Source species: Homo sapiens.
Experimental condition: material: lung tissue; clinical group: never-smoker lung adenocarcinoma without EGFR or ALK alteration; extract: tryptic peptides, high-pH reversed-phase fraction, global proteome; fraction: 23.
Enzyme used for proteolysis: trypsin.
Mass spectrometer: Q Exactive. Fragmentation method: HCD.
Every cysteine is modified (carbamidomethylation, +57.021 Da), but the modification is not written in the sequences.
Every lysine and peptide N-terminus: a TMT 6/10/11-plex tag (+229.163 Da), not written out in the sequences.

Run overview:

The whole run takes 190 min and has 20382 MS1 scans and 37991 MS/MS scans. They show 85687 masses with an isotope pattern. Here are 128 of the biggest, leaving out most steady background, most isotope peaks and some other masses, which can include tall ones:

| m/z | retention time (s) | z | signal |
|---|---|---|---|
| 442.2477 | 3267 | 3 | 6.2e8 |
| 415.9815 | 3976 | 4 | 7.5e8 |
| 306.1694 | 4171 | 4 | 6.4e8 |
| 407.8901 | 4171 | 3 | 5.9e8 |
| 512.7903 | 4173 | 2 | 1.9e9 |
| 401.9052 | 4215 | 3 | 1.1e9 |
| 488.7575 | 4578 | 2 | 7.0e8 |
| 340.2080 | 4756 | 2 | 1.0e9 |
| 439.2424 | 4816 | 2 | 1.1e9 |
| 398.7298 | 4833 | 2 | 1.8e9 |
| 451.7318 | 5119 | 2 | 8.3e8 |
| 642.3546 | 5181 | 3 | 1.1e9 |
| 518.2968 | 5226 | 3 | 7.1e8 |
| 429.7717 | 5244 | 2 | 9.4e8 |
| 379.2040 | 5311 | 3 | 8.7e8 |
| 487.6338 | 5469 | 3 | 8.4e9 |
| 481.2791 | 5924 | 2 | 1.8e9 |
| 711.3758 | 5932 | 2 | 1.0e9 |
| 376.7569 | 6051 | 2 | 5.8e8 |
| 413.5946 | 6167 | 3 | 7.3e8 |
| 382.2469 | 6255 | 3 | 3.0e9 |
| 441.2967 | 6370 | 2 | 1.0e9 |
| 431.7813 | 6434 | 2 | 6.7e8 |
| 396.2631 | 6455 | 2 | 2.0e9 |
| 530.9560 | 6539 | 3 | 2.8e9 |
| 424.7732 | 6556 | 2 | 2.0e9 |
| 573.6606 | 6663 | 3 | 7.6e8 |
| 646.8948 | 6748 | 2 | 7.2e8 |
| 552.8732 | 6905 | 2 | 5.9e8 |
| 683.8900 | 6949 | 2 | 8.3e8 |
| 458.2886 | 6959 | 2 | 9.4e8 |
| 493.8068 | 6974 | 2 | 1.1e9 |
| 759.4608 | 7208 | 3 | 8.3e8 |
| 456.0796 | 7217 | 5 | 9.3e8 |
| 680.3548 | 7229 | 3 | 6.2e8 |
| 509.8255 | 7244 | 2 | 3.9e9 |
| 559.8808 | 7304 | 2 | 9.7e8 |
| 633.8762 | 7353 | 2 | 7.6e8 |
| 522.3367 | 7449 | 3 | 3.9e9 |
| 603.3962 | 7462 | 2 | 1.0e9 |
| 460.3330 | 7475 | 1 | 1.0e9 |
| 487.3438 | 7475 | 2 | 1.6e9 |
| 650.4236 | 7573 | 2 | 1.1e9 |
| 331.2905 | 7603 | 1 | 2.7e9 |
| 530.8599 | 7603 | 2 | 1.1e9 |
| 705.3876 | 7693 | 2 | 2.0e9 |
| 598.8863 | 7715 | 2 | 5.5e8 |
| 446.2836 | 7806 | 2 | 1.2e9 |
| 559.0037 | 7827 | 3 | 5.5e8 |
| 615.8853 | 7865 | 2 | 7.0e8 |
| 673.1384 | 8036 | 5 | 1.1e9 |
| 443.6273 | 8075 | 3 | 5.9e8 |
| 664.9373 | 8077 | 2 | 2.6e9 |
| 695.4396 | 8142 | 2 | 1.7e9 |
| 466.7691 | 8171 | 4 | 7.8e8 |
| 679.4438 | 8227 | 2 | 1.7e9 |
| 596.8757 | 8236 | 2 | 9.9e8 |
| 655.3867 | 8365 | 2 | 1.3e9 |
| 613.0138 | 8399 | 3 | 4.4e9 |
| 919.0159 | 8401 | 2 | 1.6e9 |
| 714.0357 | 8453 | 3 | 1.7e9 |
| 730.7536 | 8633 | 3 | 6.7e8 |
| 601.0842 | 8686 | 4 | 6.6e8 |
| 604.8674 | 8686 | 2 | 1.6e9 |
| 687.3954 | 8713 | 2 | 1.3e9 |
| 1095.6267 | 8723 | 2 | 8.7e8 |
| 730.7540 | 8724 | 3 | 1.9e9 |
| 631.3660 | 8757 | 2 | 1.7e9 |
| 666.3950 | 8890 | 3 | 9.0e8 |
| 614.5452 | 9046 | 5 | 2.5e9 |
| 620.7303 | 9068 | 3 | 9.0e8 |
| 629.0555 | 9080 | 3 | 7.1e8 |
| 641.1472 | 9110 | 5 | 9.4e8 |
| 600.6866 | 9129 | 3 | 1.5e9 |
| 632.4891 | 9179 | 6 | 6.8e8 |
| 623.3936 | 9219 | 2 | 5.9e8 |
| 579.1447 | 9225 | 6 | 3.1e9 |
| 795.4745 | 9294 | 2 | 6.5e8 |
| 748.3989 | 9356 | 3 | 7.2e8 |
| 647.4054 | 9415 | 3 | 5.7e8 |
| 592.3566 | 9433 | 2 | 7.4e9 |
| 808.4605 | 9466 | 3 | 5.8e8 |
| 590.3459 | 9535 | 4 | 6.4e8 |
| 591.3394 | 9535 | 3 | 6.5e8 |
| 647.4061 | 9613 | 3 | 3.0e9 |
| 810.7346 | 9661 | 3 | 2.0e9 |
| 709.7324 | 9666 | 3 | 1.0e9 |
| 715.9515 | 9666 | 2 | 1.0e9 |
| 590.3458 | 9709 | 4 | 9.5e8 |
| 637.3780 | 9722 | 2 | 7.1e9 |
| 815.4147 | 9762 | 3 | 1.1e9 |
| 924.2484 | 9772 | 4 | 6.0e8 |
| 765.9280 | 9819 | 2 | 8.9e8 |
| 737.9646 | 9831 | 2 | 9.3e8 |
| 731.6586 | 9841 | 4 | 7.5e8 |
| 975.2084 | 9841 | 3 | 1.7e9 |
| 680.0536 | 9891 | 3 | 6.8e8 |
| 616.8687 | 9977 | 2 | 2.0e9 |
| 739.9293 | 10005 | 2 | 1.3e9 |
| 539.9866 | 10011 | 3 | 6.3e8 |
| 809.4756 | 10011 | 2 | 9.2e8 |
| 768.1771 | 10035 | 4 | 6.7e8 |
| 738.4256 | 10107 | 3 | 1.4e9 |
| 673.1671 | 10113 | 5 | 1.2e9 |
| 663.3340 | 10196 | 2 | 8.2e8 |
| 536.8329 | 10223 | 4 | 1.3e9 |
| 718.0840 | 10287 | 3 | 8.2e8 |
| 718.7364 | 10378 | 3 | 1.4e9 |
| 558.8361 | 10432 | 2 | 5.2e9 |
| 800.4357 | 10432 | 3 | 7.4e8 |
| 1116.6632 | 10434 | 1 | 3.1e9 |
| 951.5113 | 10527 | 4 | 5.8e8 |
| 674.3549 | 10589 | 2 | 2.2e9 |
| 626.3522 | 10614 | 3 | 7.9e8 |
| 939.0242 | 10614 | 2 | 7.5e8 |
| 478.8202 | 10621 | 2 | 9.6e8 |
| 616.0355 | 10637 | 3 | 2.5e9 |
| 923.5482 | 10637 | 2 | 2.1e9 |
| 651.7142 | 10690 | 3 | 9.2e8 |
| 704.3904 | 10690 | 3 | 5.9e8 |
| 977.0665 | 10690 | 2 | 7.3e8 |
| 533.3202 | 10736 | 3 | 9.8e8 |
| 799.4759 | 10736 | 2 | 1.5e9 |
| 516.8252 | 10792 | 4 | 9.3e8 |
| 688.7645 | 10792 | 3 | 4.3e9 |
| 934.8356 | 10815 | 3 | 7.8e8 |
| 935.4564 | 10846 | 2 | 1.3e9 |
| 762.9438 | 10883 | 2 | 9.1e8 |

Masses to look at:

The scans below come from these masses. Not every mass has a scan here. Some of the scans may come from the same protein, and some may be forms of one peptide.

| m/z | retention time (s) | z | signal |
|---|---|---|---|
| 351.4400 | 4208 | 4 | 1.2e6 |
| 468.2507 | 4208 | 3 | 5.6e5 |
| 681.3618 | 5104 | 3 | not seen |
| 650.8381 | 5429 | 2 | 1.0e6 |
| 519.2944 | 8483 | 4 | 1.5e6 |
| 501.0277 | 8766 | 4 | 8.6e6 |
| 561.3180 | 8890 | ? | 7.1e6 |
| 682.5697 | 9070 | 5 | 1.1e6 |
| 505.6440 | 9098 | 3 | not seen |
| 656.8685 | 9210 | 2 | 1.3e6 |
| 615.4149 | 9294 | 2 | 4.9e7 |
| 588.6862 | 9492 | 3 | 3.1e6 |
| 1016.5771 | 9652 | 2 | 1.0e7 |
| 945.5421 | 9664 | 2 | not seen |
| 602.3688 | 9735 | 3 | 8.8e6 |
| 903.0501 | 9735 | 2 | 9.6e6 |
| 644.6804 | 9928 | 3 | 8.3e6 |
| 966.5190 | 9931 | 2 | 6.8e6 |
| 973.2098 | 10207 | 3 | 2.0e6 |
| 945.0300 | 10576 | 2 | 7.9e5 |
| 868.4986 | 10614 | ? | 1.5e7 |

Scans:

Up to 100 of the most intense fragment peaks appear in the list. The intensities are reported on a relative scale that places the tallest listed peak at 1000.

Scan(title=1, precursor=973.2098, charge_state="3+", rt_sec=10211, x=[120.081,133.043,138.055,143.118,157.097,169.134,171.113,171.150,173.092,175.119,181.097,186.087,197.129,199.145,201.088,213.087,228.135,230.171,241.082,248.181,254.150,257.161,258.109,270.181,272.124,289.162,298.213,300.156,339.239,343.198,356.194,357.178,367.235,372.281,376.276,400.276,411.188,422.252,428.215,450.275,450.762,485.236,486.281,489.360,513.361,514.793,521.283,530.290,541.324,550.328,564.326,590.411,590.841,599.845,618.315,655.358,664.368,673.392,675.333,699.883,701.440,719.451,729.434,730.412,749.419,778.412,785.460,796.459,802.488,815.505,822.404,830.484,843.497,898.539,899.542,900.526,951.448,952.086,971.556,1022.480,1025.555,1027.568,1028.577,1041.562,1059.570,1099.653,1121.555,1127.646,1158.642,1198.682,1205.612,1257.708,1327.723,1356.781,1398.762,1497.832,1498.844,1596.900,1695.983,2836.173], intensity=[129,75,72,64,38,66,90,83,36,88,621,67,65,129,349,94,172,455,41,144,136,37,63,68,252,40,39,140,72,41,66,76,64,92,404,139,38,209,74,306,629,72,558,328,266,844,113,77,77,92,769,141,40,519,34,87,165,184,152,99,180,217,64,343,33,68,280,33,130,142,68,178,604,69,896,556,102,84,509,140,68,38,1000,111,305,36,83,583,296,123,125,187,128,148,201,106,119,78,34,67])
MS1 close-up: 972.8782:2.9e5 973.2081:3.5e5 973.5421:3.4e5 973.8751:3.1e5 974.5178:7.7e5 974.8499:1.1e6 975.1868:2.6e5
What each peak is: 376.276 = y1+, 489.360 = y2+, 590.411 = y3+, 719.451 = y4+, 400.276 = b2+, 513.361 = b3+, 673.392 = b4+, 730.412 = b5+, 843.497 = b6+, 900.526 = b7+, 971.556 = b8+, 1028.577 = b9+, 1127.646 = b10+, 1198.682 = b11+, 1327.723 = b12+, 1398.762 = b13+, 1497.832 = b14+, 1596.900 = b15+, 1695.983 = b16+, 701.440 = y4-H2O+, 802.488 = y5-CH4SO+, 899.542 = y6-CH4SO+, 1059.570 = y7-CH4SO+, 1158.642 = y8-CH4SO+, 1205.612 = y8-NH3+, 1257.708 = y9-CH4SO+, 1356.781 = y10-CH4SO+, 372.281 = a2+, 815.505 = a6+, 1099.653 = a10+, 186.087 = int(GAG), 228.135 = int(GLG), 270.181 = int(AVV), 272.124 = int(AEA), 298.213 = int(VVV), 300.156 = int(VAE), 357.178 = int(GVAE), 133.043 = imm. C(cam), 230.171 = cleaved tag, 1498.844 = b14+ isotope
Proposed peptide: GLLCGLGAGVAEAVVVVCPM[+15.9949]ETIK
Posterior probability: 90%
Source protein: Tricarboxylate transport protein, mitochondrial (SLC25A1, P53007)

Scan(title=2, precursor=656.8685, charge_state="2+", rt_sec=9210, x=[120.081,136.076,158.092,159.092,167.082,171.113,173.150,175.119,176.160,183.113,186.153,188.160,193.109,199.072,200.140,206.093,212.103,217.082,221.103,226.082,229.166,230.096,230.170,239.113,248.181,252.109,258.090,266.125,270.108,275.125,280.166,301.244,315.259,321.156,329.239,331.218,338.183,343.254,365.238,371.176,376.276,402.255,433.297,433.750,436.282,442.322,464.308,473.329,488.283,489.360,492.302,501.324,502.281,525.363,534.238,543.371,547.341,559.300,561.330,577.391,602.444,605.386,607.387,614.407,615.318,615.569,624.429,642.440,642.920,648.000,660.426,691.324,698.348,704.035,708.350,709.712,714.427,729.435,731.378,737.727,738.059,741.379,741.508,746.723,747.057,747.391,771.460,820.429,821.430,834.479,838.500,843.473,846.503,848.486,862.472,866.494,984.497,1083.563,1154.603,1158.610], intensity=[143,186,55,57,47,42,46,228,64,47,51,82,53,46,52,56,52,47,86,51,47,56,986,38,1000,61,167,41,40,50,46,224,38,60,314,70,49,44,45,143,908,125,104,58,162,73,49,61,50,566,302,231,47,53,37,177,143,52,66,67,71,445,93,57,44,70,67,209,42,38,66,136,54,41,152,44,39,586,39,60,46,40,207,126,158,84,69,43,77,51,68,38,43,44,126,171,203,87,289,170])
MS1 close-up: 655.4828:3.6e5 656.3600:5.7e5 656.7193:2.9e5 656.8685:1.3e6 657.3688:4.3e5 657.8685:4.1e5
What each peak is: 175.119 = y1+, 338.183 = y2+, 708.350 = y5+, 821.430 = y6+, 984.497 = y7+, 329.239 = b1+, 492.302 = b2+, 605.386 = b3+, 862.472 = b5+, 158.092 = y1-NH3+, 321.156 = y2-NH3+, 691.324 = y5-NH3+, 301.244 = a1+, 464.308 = a2+, 577.391 = a3+, 834.479 = a5+, 371.176 = int(LPC), 534.238 = int(YLPC), 136.076 = imm. Y, 230.170 = cleaved tag
Proposed peptide: VYLPCIYR
Posterior probability: 99%
Source protein: Methanethiol oxidase (SELENBP1, Q13228)

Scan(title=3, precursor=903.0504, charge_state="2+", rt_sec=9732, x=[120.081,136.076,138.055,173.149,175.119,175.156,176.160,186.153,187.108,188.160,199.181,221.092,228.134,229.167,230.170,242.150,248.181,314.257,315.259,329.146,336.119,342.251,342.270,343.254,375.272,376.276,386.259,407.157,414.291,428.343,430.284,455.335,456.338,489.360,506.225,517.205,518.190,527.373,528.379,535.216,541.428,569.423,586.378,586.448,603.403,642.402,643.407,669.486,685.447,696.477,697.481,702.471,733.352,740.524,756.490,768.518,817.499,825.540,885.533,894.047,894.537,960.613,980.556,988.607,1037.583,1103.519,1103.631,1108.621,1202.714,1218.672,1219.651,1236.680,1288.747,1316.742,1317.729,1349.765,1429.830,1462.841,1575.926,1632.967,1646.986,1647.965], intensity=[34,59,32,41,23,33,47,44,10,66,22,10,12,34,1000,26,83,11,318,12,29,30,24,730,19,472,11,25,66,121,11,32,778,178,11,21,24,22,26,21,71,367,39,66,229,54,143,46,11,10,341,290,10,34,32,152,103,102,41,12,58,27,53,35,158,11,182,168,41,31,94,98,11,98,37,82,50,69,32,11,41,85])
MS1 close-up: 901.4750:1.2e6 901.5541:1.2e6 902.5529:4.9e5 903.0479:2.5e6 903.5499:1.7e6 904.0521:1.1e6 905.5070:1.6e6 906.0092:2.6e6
What each peak is: 376.276 = y1+, 489.360 = y2+, 603.403 = y3+, 702.471 = y4+, 817.499 = y5+, 980.556 = y6+, 1037.583 = y7+, 1108.621 = y8+, 1236.680 = y9+, 1349.765 = y10+, 1462.841 = y11+, 343.254 = b1+, 456.338 = b2+, 569.423 = b3+, 697.481 = b4+, 768.518 = b5+, 825.540 = b6+, 988.607 = b7+, 1103.631 = b8+, 1316.742 = b10+, 1429.830 = b11+, 586.378 = y3-NH3+, 685.447 = y4-NH3+, 1218.672 = y9-H2O+, 1219.651 = y9-NH3+, 315.259 = a1+, 428.343 = a2+, 541.428 = a3+, 669.486 = a4+, 740.524 = a5+, 960.613 = a7+, 1288.747 = a10+, 894.047 = prec-H2O++, 894.537 = prec-NH3++, 221.092 = int(GY), 228.134 = int(NI), 242.150 = int(IQ), 329.146 = int(DVN), 336.119 = int(GYD), 407.157 = int(AGYD), 136.076 = imm. Y, 230.170 = cleaved tag
Proposed peptide: LLIQAGYDVNIK
Posterior probability: 99%
Source protein: Protein phosphatase 1 regulatory subunit 12A (PPP1R12A, O14974)

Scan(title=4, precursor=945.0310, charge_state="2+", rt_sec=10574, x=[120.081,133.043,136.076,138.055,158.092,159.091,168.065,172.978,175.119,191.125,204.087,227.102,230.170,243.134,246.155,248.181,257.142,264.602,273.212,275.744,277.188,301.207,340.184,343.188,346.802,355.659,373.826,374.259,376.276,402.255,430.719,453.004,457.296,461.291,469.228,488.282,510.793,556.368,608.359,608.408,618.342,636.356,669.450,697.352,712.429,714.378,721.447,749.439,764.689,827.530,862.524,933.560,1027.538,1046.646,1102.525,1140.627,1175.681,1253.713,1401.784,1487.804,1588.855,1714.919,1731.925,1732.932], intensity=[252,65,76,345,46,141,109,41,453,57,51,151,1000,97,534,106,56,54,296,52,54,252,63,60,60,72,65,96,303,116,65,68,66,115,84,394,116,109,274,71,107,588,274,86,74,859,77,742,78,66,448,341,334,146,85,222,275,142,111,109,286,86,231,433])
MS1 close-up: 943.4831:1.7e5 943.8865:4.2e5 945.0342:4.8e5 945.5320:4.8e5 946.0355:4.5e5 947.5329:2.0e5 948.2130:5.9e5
What each peak is: 175.119 = y1+, 246.155 = y2+, 488.282 = y4+, 714.378 = y6+, 1027.538 = y9+, 1140.627 = y10+, 1253.713 = y11+, 1487.804 = y13+, 1588.855 = y14+, 301.207 = b1+, 402.255 = b2+, 636.356 = b4+, 749.439 = b5+, 862.524 = b6+, 933.560 = b7+, 1046.646 = b8+, 1175.681 = b9+, 1401.784 = b11+, 158.092 = y1-NH3+, 697.352 = y6-NH3+, 618.342 = b4-H2O+, 273.212 = a1+, 374.259 = a2+, 461.291 = a3+, 608.359 = a4+, 721.447 = a5+, 227.102 = int(EP), 243.134 = int(LE), 340.184 = int(LEP), 469.228 = int(LEPE), 120.081 = imm. F, 230.170 = cleaved tag
Proposed peptide: ATSFLLALEPELEAR
Posterior probability: 99%
Source protein: Dolichyl-diphosphooligosaccharide--protein glycosyltransferase subunit 1 (RPN1, P04843)

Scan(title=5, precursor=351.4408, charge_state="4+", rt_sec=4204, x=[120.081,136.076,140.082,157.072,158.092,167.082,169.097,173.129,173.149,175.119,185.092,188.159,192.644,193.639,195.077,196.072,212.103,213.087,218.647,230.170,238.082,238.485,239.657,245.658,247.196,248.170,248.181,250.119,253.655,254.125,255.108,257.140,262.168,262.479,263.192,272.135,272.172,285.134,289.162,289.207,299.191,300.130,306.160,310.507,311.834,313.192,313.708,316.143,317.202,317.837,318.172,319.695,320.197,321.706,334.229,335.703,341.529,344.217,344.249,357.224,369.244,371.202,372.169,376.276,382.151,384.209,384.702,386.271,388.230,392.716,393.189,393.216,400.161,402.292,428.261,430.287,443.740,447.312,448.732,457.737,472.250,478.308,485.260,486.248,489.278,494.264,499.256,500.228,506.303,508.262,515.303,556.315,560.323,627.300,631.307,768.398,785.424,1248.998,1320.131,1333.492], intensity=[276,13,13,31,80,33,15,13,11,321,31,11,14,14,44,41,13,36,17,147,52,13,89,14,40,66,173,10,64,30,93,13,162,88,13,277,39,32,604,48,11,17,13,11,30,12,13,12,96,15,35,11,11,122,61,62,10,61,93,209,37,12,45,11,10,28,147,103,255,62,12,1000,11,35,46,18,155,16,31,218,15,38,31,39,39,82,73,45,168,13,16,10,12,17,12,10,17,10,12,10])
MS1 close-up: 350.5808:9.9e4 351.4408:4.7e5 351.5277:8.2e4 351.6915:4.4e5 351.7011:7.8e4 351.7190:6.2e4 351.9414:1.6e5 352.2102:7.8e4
What each peak is: 175.119 = y1+, 289.162 = y2+, 388.230 = y3+, 489.278 = y4+, 386.271 = b1+, 193.639 = b1++, 262.168 = b2++, 335.703 = b3++, 785.424 = b4+, 393.216 = b4++, 262.479 = b4+++, 457.737 = b5++, 508.262 = b6++, 158.092 = y1-NH3+, 272.135 = y2-NH3+, 371.202 = y3-NH3+, 472.250 = y4-NH3+, 506.303 = b2-NH3+, 253.655 = b2-NH3++, 768.398 = b4-NH3+, 384.209 = b4-H2O++, 384.702 = b4-NH3++, 448.732 = b5-H2O++, 499.256 = b6-H2O++, 257.140 = int(HF-CO), 285.134 = int(HF), 400.161 = int(HFD), 120.081 = imm. F, 230.170 = cleaved tag
Proposed peptide: RHFDETVNR
Posterior probability: 99%
Source protein: Dolichyl-diphosphooligosaccharide--protein glycosyltransferase subunit 1 (RPN1, P04843)

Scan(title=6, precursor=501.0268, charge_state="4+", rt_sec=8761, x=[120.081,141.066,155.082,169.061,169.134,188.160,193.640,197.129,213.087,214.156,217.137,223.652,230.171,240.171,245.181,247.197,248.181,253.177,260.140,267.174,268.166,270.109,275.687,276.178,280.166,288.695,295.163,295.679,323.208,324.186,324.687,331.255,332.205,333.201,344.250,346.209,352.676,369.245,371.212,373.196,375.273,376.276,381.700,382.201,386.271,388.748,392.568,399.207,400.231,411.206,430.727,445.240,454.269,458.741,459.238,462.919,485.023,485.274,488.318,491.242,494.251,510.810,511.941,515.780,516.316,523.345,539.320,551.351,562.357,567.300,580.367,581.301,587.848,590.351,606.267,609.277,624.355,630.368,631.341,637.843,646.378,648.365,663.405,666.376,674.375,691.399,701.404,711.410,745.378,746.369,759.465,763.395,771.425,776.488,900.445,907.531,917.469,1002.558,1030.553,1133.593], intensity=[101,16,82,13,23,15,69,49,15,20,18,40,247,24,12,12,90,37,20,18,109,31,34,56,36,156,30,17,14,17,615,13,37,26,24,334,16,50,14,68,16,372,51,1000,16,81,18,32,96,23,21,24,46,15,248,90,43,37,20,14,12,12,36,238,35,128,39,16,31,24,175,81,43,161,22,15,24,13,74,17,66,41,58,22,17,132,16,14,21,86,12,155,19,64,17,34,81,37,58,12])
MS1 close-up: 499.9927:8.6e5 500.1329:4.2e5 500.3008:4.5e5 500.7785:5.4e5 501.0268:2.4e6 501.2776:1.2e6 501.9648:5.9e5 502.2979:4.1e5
What each peak is: 376.276 = y1+, 523.345 = y2+, 580.367 = y3+, 386.271 = b1+, 193.640 = b1++, 267.174 = b2++, 648.365 = b3+, 324.687 = b3++, 763.395 = b4+, 382.201 = b4++, 430.727 = b5++, 917.469 = b6+, 459.238 = b6++, 1030.553 = b7+, 515.780 = b7++, 581.301 = b8++, 637.843 = b9++, 562.357 = y3-H2O+, 663.405 = y4-CH4SO+, 776.488 = y5-CH4SO+, 907.531 = y6-CH4SO+, 516.316 = b2-NH3+, 631.341 = b3-NH3+, 745.378 = b4-H2O+, 746.369 = b4-NH3+, 373.196 = b4-H2O++, 900.445 = b6-NH3+, 1002.558 = a7+, 485.023 = prec-CH4SO++++, 155.082 = int(PG), 213.087 = int(DP), 268.166 = int(PGL), 270.109 = int(DPG), 399.207 = int(PGLM), 120.081 = imm. F, 230.171 = cleaved tag, 485.274 = prec-CH4SO++++ isotope
Proposed peptide: RFDDPGLMLM[+15.9949]GFK
Posterior probability: 80%
Also possible: RFDDPGLM[+15.9949]LMGFK (10%)
Positional isomers that this scan does not fully resolve.
Source protein: X-ray repair cross-complementing protein 6 (XRCC6, P12956)

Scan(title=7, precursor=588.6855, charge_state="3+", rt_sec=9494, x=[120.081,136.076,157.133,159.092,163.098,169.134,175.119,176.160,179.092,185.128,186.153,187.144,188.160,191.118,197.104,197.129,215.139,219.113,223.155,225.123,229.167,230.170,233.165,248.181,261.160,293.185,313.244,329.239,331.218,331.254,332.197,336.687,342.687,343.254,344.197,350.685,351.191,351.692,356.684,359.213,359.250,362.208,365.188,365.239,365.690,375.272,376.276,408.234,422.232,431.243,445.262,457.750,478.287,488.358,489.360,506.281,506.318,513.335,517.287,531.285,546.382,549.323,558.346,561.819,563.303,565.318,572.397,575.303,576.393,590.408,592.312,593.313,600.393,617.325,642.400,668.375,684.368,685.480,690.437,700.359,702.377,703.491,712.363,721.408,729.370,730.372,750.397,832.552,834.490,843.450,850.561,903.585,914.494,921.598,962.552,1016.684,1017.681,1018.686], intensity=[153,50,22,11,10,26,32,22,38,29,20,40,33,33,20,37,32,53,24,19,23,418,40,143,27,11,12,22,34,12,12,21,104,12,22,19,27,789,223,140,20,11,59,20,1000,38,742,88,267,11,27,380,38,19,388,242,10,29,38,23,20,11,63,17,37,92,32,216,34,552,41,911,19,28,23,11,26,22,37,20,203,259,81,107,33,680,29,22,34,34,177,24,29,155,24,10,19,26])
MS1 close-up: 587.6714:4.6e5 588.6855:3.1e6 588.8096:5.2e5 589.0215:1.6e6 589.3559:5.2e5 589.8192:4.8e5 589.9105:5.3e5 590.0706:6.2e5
What each peak is: 376.276 = y1+, 489.360 = y2+, 590.408 = y3+, 703.491 = y4+, 850.561 = y5+, 921.598 = y6+, 359.213 = b1+, 506.281 = b2+, 593.313 = b3+, 730.372 = b4+, 365.690 = b4++, 843.450 = b5+, 422.232 = b5++, 914.494 = b6+, 457.750 = b6++, 531.285 = b7++, 359.250 = y1-NH3+, 572.397 = y3-H2O+, 685.480 = y4-H2O+, 832.552 = y5-H2O+, 903.585 = y6-H2O+, 575.303 = b3-H2O+, 712.363 = b4-H2O+, 356.684 = b4-H2O++, 331.218 = a1+, 478.287 = a2+, 565.318 = a3+, 702.377 = a4+, 157.133 = int(IA-CO), 185.128 = int(IA), 187.144 = int(LT-CO), 191.118 = int(AF-CO), 197.129 = int(LT-H2O), 215.139 = int(LT), 219.113 = int(AF), 233.165 = int(FL-CO), 261.160 = int(FL), 332.197 = int(IAF), 344.197 = int(FLT-H2O), 362.208 = int(FLT), 120.081 = imm. F, 230.170 = cleaved tag
Proposed peptide: EFSHIAFLTIK
Posterior probability: 99%
Source protein: Lysosomal protective protein (CTSA, P10619)

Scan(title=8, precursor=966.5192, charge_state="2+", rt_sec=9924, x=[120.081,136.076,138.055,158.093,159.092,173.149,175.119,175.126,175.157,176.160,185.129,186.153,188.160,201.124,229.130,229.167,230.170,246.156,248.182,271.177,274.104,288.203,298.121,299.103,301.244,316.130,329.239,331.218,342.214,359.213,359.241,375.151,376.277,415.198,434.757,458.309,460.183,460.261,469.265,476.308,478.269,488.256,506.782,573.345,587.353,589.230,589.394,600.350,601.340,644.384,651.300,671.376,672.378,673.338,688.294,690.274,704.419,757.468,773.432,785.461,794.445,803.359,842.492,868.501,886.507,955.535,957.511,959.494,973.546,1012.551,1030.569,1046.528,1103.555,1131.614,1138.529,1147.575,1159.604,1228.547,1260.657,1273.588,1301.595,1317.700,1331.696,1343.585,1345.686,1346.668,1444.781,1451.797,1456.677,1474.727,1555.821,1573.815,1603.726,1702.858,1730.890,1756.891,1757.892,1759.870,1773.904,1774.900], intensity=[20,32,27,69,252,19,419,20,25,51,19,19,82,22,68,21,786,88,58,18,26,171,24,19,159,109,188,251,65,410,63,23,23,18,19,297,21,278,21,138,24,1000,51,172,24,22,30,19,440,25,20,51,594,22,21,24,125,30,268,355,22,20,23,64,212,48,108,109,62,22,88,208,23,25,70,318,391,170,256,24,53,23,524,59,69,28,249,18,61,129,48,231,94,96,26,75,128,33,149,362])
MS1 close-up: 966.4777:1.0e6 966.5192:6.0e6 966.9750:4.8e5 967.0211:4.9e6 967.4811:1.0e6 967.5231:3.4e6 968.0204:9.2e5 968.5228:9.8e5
What each peak is: 175.119 = y1+, 246.156 = y2+, 359.241 = y3+, 458.309 = y4+, 587.353 = y5+, 773.432 = y6+, 959.494 = y8+, 1046.528 = y9+, 1147.575 = y10+, 1260.657 = y11+, 1331.696 = y12+, 1444.781 = y13+, 359.213 = b1+, 488.256 = b2+, 601.340 = b3+, 672.378 = b4+, 785.461 = b5+, 886.507 = b6+, 973.546 = b7+, 1030.569 = b8+, 1159.604 = b9+, 1345.686 = b10+, 1474.727 = b11+, 158.093 = y1-NH3+, 229.130 = y2-NH3+, 342.214 = y3-NH3+, 1555.821 = y14-H2O+, 868.501 = b6-H2O+, 955.535 = b7-H2O+, 1012.551 = b8-H2O+, 331.218 = a1+, 460.261 = a2+, 573.345 = a3+, 644.384 = a4+, 757.468 = a5+, 1131.614 = a9+, 957.511 = prec-H2O++, 185.129 = int(IA), 274.104 = int(SGE), 298.121 = int(EW-H2O), 316.130 = int(EW), 375.151 = int(TSGE), 415.198 = int(WEV), 460.183 = int(SGEW), 159.092 = imm. W, 230.170 = cleaved tag
Proposed peptide: EEIALTSGEWEVLAR
Posterior probability: 99%
Source protein: Dipeptidyl peptidase 9 (DPP9, Q86TI2)

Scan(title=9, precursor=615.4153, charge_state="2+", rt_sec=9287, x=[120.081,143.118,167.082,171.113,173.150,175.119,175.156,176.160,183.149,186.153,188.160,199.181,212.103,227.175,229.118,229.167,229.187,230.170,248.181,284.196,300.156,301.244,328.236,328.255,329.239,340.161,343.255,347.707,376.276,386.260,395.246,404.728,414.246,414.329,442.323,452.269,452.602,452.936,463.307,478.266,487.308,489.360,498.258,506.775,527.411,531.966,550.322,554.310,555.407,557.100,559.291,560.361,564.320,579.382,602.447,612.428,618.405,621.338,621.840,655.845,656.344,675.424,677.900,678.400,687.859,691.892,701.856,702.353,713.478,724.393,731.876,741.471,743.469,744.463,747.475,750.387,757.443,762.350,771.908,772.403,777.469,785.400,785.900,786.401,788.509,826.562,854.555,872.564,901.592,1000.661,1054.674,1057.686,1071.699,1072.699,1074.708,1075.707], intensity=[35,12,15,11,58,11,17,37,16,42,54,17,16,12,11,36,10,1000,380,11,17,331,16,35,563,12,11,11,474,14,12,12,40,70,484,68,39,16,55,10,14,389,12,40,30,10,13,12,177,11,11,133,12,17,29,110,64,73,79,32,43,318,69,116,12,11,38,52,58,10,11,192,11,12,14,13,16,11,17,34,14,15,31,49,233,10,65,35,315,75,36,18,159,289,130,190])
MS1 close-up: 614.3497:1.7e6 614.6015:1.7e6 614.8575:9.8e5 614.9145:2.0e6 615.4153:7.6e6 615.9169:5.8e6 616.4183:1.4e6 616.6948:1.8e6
What each peak is: 376.276 = y1+, 489.360 = y2+, 618.405 = y3+, 675.424 = y4+, 788.509 = y5+, 901.592 = y6+, 329.239 = b1+, 442.323 = b2+, 555.407 = b3+, 612.428 = b4+, 741.471 = b5+, 854.555 = b6+, 301.244 = a1+, 414.329 = a2+, 527.411 = a3+, 713.478 = a5+, 826.562 = a6+, 143.118 = int(LG-CO), 171.113 = int(LG), 199.181 = int(LL-CO), 227.175 = int(LL), 284.196 = int(LLG), 300.156 = int(LGE), 230.170 = cleaved tag
Proposed peptide: VLLGELK
Posterior probability: 98%
Source protein: Protein kinase C delta type (PRKCD, Q05655)

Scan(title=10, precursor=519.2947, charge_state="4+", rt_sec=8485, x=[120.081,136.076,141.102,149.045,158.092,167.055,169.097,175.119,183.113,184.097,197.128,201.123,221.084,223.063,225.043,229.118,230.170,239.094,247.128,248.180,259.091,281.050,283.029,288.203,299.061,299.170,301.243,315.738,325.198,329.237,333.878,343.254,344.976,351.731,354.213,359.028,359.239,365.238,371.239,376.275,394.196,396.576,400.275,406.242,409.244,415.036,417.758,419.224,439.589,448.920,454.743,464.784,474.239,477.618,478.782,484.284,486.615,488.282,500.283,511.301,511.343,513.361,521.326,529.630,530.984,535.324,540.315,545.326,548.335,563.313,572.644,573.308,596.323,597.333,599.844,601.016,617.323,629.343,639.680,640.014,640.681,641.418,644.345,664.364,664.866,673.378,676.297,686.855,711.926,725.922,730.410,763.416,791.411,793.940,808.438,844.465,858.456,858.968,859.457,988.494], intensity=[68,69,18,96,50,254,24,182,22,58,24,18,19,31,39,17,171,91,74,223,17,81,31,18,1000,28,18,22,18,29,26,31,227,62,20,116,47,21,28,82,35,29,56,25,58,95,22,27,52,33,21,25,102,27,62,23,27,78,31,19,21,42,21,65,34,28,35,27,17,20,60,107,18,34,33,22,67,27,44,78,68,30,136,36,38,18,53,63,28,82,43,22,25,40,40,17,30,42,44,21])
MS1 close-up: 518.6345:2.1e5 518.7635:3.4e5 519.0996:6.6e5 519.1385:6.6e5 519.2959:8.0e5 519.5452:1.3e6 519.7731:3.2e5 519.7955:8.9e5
What each peak is: 175.119 = y1+, 288.203 = y2+, 359.239 = y3+, 488.282 = y4+, 617.323 = y5+, 730.410 = y6+, 859.457 = y7+, 988.494 = y8+, 629.343 = y10++, 686.855 = y11++, 351.731 = b2++, 409.244 = b3++, 325.198 = b4+++, 448.920 = b7+++, 486.615 = b8+++, 793.940 = b9++, 529.630 = b9+++, 858.456 = b10++, 572.644 = b10+++, 596.323 = b11+++, 158.092 = y1-NH3+, 478.782 = b4-NH3++, 535.324 = b5-NH3++, 599.844 = b6-NH3++, 664.364 = b7-NH3++, 230.170 = cleaved tag, 664.866 = b7-NH3++ isotope
Proposed peptide: KDDRIEELEEALR
Posterior probability: 99%
Source protein: ELKS/Rab6-interacting/CAST family member 1 (ERC1, Q8IUD2)

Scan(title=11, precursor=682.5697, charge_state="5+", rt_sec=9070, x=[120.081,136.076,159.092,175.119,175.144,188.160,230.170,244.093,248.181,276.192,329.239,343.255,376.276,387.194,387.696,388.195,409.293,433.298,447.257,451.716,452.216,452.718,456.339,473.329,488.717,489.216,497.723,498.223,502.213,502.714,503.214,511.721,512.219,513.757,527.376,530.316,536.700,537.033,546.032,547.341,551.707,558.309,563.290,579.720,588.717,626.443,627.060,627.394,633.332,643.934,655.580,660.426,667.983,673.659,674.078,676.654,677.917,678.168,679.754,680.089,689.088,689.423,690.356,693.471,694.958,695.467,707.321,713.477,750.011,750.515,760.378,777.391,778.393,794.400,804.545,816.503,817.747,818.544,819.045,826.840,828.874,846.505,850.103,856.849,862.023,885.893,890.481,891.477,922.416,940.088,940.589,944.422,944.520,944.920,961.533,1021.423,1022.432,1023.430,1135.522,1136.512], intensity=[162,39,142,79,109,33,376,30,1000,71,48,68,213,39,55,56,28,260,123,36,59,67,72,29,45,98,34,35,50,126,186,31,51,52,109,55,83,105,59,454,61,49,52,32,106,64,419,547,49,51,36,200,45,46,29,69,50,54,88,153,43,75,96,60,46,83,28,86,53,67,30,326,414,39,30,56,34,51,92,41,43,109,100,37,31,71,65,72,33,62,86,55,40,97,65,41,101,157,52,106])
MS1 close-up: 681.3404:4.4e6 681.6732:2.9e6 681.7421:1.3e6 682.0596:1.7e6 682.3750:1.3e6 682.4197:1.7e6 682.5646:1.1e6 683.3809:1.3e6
What each peak is: -
Proposed peptide: no peptide assigned

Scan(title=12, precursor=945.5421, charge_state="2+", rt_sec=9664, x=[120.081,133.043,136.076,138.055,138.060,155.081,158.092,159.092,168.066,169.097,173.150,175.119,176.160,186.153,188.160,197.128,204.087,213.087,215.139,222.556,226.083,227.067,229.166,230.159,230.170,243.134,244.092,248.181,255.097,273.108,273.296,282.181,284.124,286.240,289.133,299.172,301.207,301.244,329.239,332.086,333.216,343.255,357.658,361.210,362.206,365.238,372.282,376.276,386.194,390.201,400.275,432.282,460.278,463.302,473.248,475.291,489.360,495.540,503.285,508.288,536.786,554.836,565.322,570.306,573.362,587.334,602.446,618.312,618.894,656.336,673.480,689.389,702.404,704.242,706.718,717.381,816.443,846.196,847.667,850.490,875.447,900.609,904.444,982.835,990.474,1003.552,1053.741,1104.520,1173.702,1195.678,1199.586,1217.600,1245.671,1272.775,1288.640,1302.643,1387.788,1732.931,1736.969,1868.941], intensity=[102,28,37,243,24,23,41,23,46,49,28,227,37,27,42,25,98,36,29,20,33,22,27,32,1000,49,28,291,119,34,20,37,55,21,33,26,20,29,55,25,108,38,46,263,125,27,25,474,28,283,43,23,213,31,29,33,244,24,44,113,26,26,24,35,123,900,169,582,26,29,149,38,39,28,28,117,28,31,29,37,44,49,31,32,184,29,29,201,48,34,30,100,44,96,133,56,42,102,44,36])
What each peak is: 376.276 = y1+, 489.360 = y2+, 602.446 = y3+, 673.480 = y4+, 900.609 = y6+, 1173.702 = y9+, 1272.775 = y10+, 1387.788 = y11+, 390.201 = b1+, 503.285 = b2+, 618.312 = b3+, 717.381 = b4+, 875.447 = b6+, 990.474 = b7+, 1104.520 = b8+, 1217.600 = b9+, 1288.640 = b10+, 1199.586 = b9-H2O+, 362.206 = a1+, 475.291 = a2+, 689.389 = a4+, 299.172 = int(NIA), 133.043 = imm. C(cam), 230.170 = cleaved tag
Proposed peptide: CIDVGTDNIALLK
Posterior probability: 99%
Source protein: NAD-dependent malic enzyme, mitochondrial (ME2, P23368)

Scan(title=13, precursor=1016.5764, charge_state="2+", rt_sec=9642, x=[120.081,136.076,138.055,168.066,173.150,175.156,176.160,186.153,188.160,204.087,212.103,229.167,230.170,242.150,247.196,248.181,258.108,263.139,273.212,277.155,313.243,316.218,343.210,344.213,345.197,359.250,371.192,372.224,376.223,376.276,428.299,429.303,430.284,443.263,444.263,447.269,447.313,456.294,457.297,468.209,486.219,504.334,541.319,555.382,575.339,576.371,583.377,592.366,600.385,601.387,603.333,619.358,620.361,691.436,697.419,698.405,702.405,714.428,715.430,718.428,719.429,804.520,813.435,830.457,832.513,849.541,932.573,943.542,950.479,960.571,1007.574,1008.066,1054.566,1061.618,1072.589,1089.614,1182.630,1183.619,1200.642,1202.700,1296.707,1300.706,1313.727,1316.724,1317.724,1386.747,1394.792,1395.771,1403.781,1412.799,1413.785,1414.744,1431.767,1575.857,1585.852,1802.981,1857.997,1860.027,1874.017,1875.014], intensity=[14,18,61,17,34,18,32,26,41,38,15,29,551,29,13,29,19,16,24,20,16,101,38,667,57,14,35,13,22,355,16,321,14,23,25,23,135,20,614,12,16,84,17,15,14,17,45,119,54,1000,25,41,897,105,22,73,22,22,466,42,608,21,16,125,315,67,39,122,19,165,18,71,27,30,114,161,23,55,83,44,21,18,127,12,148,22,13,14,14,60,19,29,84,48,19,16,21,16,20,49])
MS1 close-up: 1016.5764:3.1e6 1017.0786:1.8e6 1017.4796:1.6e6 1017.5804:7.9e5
What each peak is: 376.276 = y1+, 447.313 = y2+, 504.334 = y3+, 601.387 = y4+, 715.430 = y5+, 830.457 = y6+, 943.542 = y7+, 1072.589 = y8+, 1200.642 = y9+, 1313.727 = y10+, 1412.799 = y11+, 1575.857 = y12+, 344.213 = b1+, 457.297 = b2+, 620.361 = b3+, 719.429 = b4+, 832.513 = b5+, 960.571 = b6+, 1089.614 = b7+, 1202.700 = b8+, 1317.724 = b9+, 1431.767 = b10+, 1585.852 = b12+, 359.250 = y1-NH3+, 430.284 = y2-NH3+, 583.377 = y4-H2O+, 698.405 = y5-NH3+, 813.435 = y6-NH3+, 1054.566 = y8-H2O+, 1182.630 = y9-H2O+, 1183.619 = y9-NH3+, 1296.707 = y10-NH3+, 1394.792 = y11-H2O+, 1395.771 = y11-NH3+, 603.333 = b3-NH3+, 702.405 = b4-NH3+, 1300.706 = b9-NH3+, 1414.744 = b10-NH3+, 316.218 = a1+, 429.303 = a2+, 592.366 = a3+, 691.436 = a4+, 804.520 = a5+, 932.573 = a6+, 1061.618 = a7+, 1403.781 = a10+, 1007.574 = prec-H2O++, 1008.066 = prec-NH3++, 212.103 = int(NP), 242.150 = int(LQ), 258.108 = int(QE), 263.139 = int(YV), 277.155 = int(IY), 371.192 = int(LQE), 376.223 = int(IYV), 486.219 = int(QELD), 136.076 = imm. Y, 230.170 = cleaved tag
Proposed peptide: NIYVLQELDNPGAK
Posterior probability: 99%
Source protein: X-ray repair cross-complementing protein 6 (XRCC6, P12956)

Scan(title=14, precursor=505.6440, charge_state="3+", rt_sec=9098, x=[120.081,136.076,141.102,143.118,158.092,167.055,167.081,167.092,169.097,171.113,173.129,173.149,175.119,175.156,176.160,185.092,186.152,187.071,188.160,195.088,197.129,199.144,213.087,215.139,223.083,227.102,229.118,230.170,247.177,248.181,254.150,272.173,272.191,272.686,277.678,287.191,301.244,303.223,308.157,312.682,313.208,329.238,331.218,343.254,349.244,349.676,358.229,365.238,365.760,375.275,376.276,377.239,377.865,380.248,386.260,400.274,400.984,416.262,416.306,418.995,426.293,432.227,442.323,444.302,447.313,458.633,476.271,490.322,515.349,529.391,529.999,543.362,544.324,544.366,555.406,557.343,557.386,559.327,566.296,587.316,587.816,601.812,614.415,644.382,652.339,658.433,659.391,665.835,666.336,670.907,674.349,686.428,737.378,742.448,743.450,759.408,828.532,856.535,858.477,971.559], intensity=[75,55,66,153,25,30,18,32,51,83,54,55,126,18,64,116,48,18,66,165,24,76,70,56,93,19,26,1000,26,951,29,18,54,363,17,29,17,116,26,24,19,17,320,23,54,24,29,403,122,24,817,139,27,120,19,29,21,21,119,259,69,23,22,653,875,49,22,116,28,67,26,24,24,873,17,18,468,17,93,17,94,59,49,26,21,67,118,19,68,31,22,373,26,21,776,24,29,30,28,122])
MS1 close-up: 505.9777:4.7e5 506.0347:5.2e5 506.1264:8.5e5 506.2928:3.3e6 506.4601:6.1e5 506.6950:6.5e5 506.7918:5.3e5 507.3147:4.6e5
What each peak is: 376.276 = y1+, 447.313 = y2+, 544.366 = y3+, 272.686 = y3++, 659.391 = y4+, 331.218 = b1+, 444.302 = b2+, 557.386 = b3+, 686.428 = b4+, 743.450 = b5+, 856.535 = b6+, 971.559 = b7+, 426.293 = b2-H2O+, 303.223 = a1+, 416.306 = a2+, 529.391 = a3+, 658.433 = a4+, 141.102 = int(PA-CO), 143.118 = int(GI-CO), 169.097 = int(PA), 171.113 = int(GI), 185.092 = int(DP-CO), 187.071 = int(EG), 213.087 = int(DP), 229.118 = int(ID), 230.170 = cleaved tag
Proposed peptide: TILEGIDPAK
Posterior probability: 99%
Source protein: Isoform 2 of Ankyrin repeat and KH domain-containing protein 1 (ANKHD1, Q8IWZ3-2) (or a close relative)

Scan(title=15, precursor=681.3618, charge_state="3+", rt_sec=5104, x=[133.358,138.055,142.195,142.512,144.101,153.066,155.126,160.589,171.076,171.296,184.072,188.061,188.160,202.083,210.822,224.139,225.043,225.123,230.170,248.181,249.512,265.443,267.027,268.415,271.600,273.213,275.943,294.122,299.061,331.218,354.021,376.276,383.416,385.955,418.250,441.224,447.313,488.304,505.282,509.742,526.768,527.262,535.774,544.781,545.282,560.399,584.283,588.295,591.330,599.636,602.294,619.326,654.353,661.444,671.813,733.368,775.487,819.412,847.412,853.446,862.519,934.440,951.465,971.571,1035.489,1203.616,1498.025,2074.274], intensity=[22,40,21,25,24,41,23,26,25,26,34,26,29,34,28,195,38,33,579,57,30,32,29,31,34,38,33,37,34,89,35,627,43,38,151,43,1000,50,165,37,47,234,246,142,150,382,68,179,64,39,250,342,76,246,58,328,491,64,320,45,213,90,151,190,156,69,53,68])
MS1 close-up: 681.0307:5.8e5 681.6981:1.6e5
What each peak is: 376.276 = y1+, 447.313 = y2+, 560.399 = y3+, 661.444 = y4+, 775.487 = y5+, 862.519 = y6+, 331.218 = b1+, 418.250 = b2+, 505.282 = b3+, 619.326 = b4+, 733.368 = b5+, 847.412 = b6+, 934.440 = b7+, 602.294 = b4-NH3+, 591.330 = a4+, 819.412 = a6+, 184.072 = int(SN-H2O), 202.083 = int(SN), 230.170 = cleaved tag
Proposed peptide: TSSNNNSM[+15.9949]VSNTLAK
Posterior probability: 90%
Source protein: Nibrin (NBN, O60934)

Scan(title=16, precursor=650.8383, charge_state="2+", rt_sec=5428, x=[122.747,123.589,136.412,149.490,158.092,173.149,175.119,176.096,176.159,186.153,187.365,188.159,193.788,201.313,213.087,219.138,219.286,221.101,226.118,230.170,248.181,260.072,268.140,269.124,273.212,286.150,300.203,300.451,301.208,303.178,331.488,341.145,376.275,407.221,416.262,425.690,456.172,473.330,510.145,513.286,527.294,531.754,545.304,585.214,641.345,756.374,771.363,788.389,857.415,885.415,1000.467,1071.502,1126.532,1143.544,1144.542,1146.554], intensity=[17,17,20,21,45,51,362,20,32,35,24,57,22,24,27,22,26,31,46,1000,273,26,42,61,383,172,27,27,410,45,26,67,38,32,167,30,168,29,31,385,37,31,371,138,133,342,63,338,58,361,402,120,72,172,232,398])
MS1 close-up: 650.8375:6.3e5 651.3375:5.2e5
What each peak is: 175.119 = y1+, 303.178 = y2+, 416.262 = y3+, 545.304 = y4+, 788.389 = y6+, 1000.467 = y8+, 301.208 = b1+, 513.286 = b3+, 641.345 = b4+, 756.374 = b5+, 885.415 = b6+, 158.092 = y1-NH3+, 286.150 = y2-NH3+, 527.294 = y4-H2O+, 771.363 = y6-NH3+, 273.212 = a1+, 857.415 = a6+, 213.087 = int(PD), 341.145 = int(PDQ), 456.172 = int(PDQD), 585.214 = int(PDQDE), 230.170 = cleaved tag
Proposed peptide: APDQDEIQR
Posterior probability: 99%
Source protein: Lysosomal protective protein (CTSA, P10619)

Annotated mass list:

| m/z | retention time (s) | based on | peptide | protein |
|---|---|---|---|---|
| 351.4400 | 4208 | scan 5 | RHFDETVNR | RPN1 |
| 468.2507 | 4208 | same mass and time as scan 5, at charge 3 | RHFDETVNR | RPN1 |
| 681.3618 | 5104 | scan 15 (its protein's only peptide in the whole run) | TSSNNNSM[+15.9949]VSNTLAK | NBN (rests on one peptide) |
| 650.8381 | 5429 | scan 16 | APDQDEIQR | CTSA |
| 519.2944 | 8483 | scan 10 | KDDRIEELEEALR | ERC1 |
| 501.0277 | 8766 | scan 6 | RFDDPGLMLM[+15.9949]GFK (site uncertain) | XRCC6 |
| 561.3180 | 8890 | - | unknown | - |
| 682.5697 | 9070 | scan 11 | unknown | - |
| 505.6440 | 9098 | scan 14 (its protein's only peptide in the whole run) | TILEGIDPAK | ANKHD1 (or a close relative) (rests on one peptide) |
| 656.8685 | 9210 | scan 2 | VYLPCIYR | SELENBP1 |
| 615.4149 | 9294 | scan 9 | VLLGELK | PRKCD |
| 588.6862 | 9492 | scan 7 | EFSHIAFLTIK | CTSA |
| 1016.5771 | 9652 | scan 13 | NIYVLQELDNPGAK | XRCC6 |
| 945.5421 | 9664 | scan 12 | CIDVGTDNIALLK | ME2 |
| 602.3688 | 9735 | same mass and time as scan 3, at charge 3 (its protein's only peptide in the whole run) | LLIQAGYDVNIK | PPP1R12A (rests on one peptide) |
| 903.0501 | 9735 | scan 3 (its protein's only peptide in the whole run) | LLIQAGYDVNIK | PPP1R12A (rests on one peptide) |
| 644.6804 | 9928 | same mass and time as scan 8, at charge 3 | EEIALTSGEWEVLAR | DPP9 |
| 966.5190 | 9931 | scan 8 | EEIALTSGEWEVLAR | DPP9 |
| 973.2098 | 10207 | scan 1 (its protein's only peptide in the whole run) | GLLCGLGAGVAEAVVVVCPM[+15.9949]ETIK | SLC25A1 (rests on one peptide) |
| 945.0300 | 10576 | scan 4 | ATSFLLALEPELEAR | RPN1 |
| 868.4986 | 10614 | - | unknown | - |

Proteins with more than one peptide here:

- Scans 4 and 5: 2 peptides of Dolichyl-diphosphooligosaccharide--protein glycosyltransferase subunit 1 (RPN1, P04843). These scans cover residues 66-80 and 494-502 of its 607 residues.
- Scans 6 and 13: 2 peptides of X-ray repair cross-complementing protein 6 (XRCC6, P12956). These scans cover residues 101-114 and 339-351 of its 609 residues.
- Scans 7 and 16: 2 peptides of Lysosomal protective protein (CTSA, P10619). These scans cover residues 29-37 and 443-453 of its 480 residues.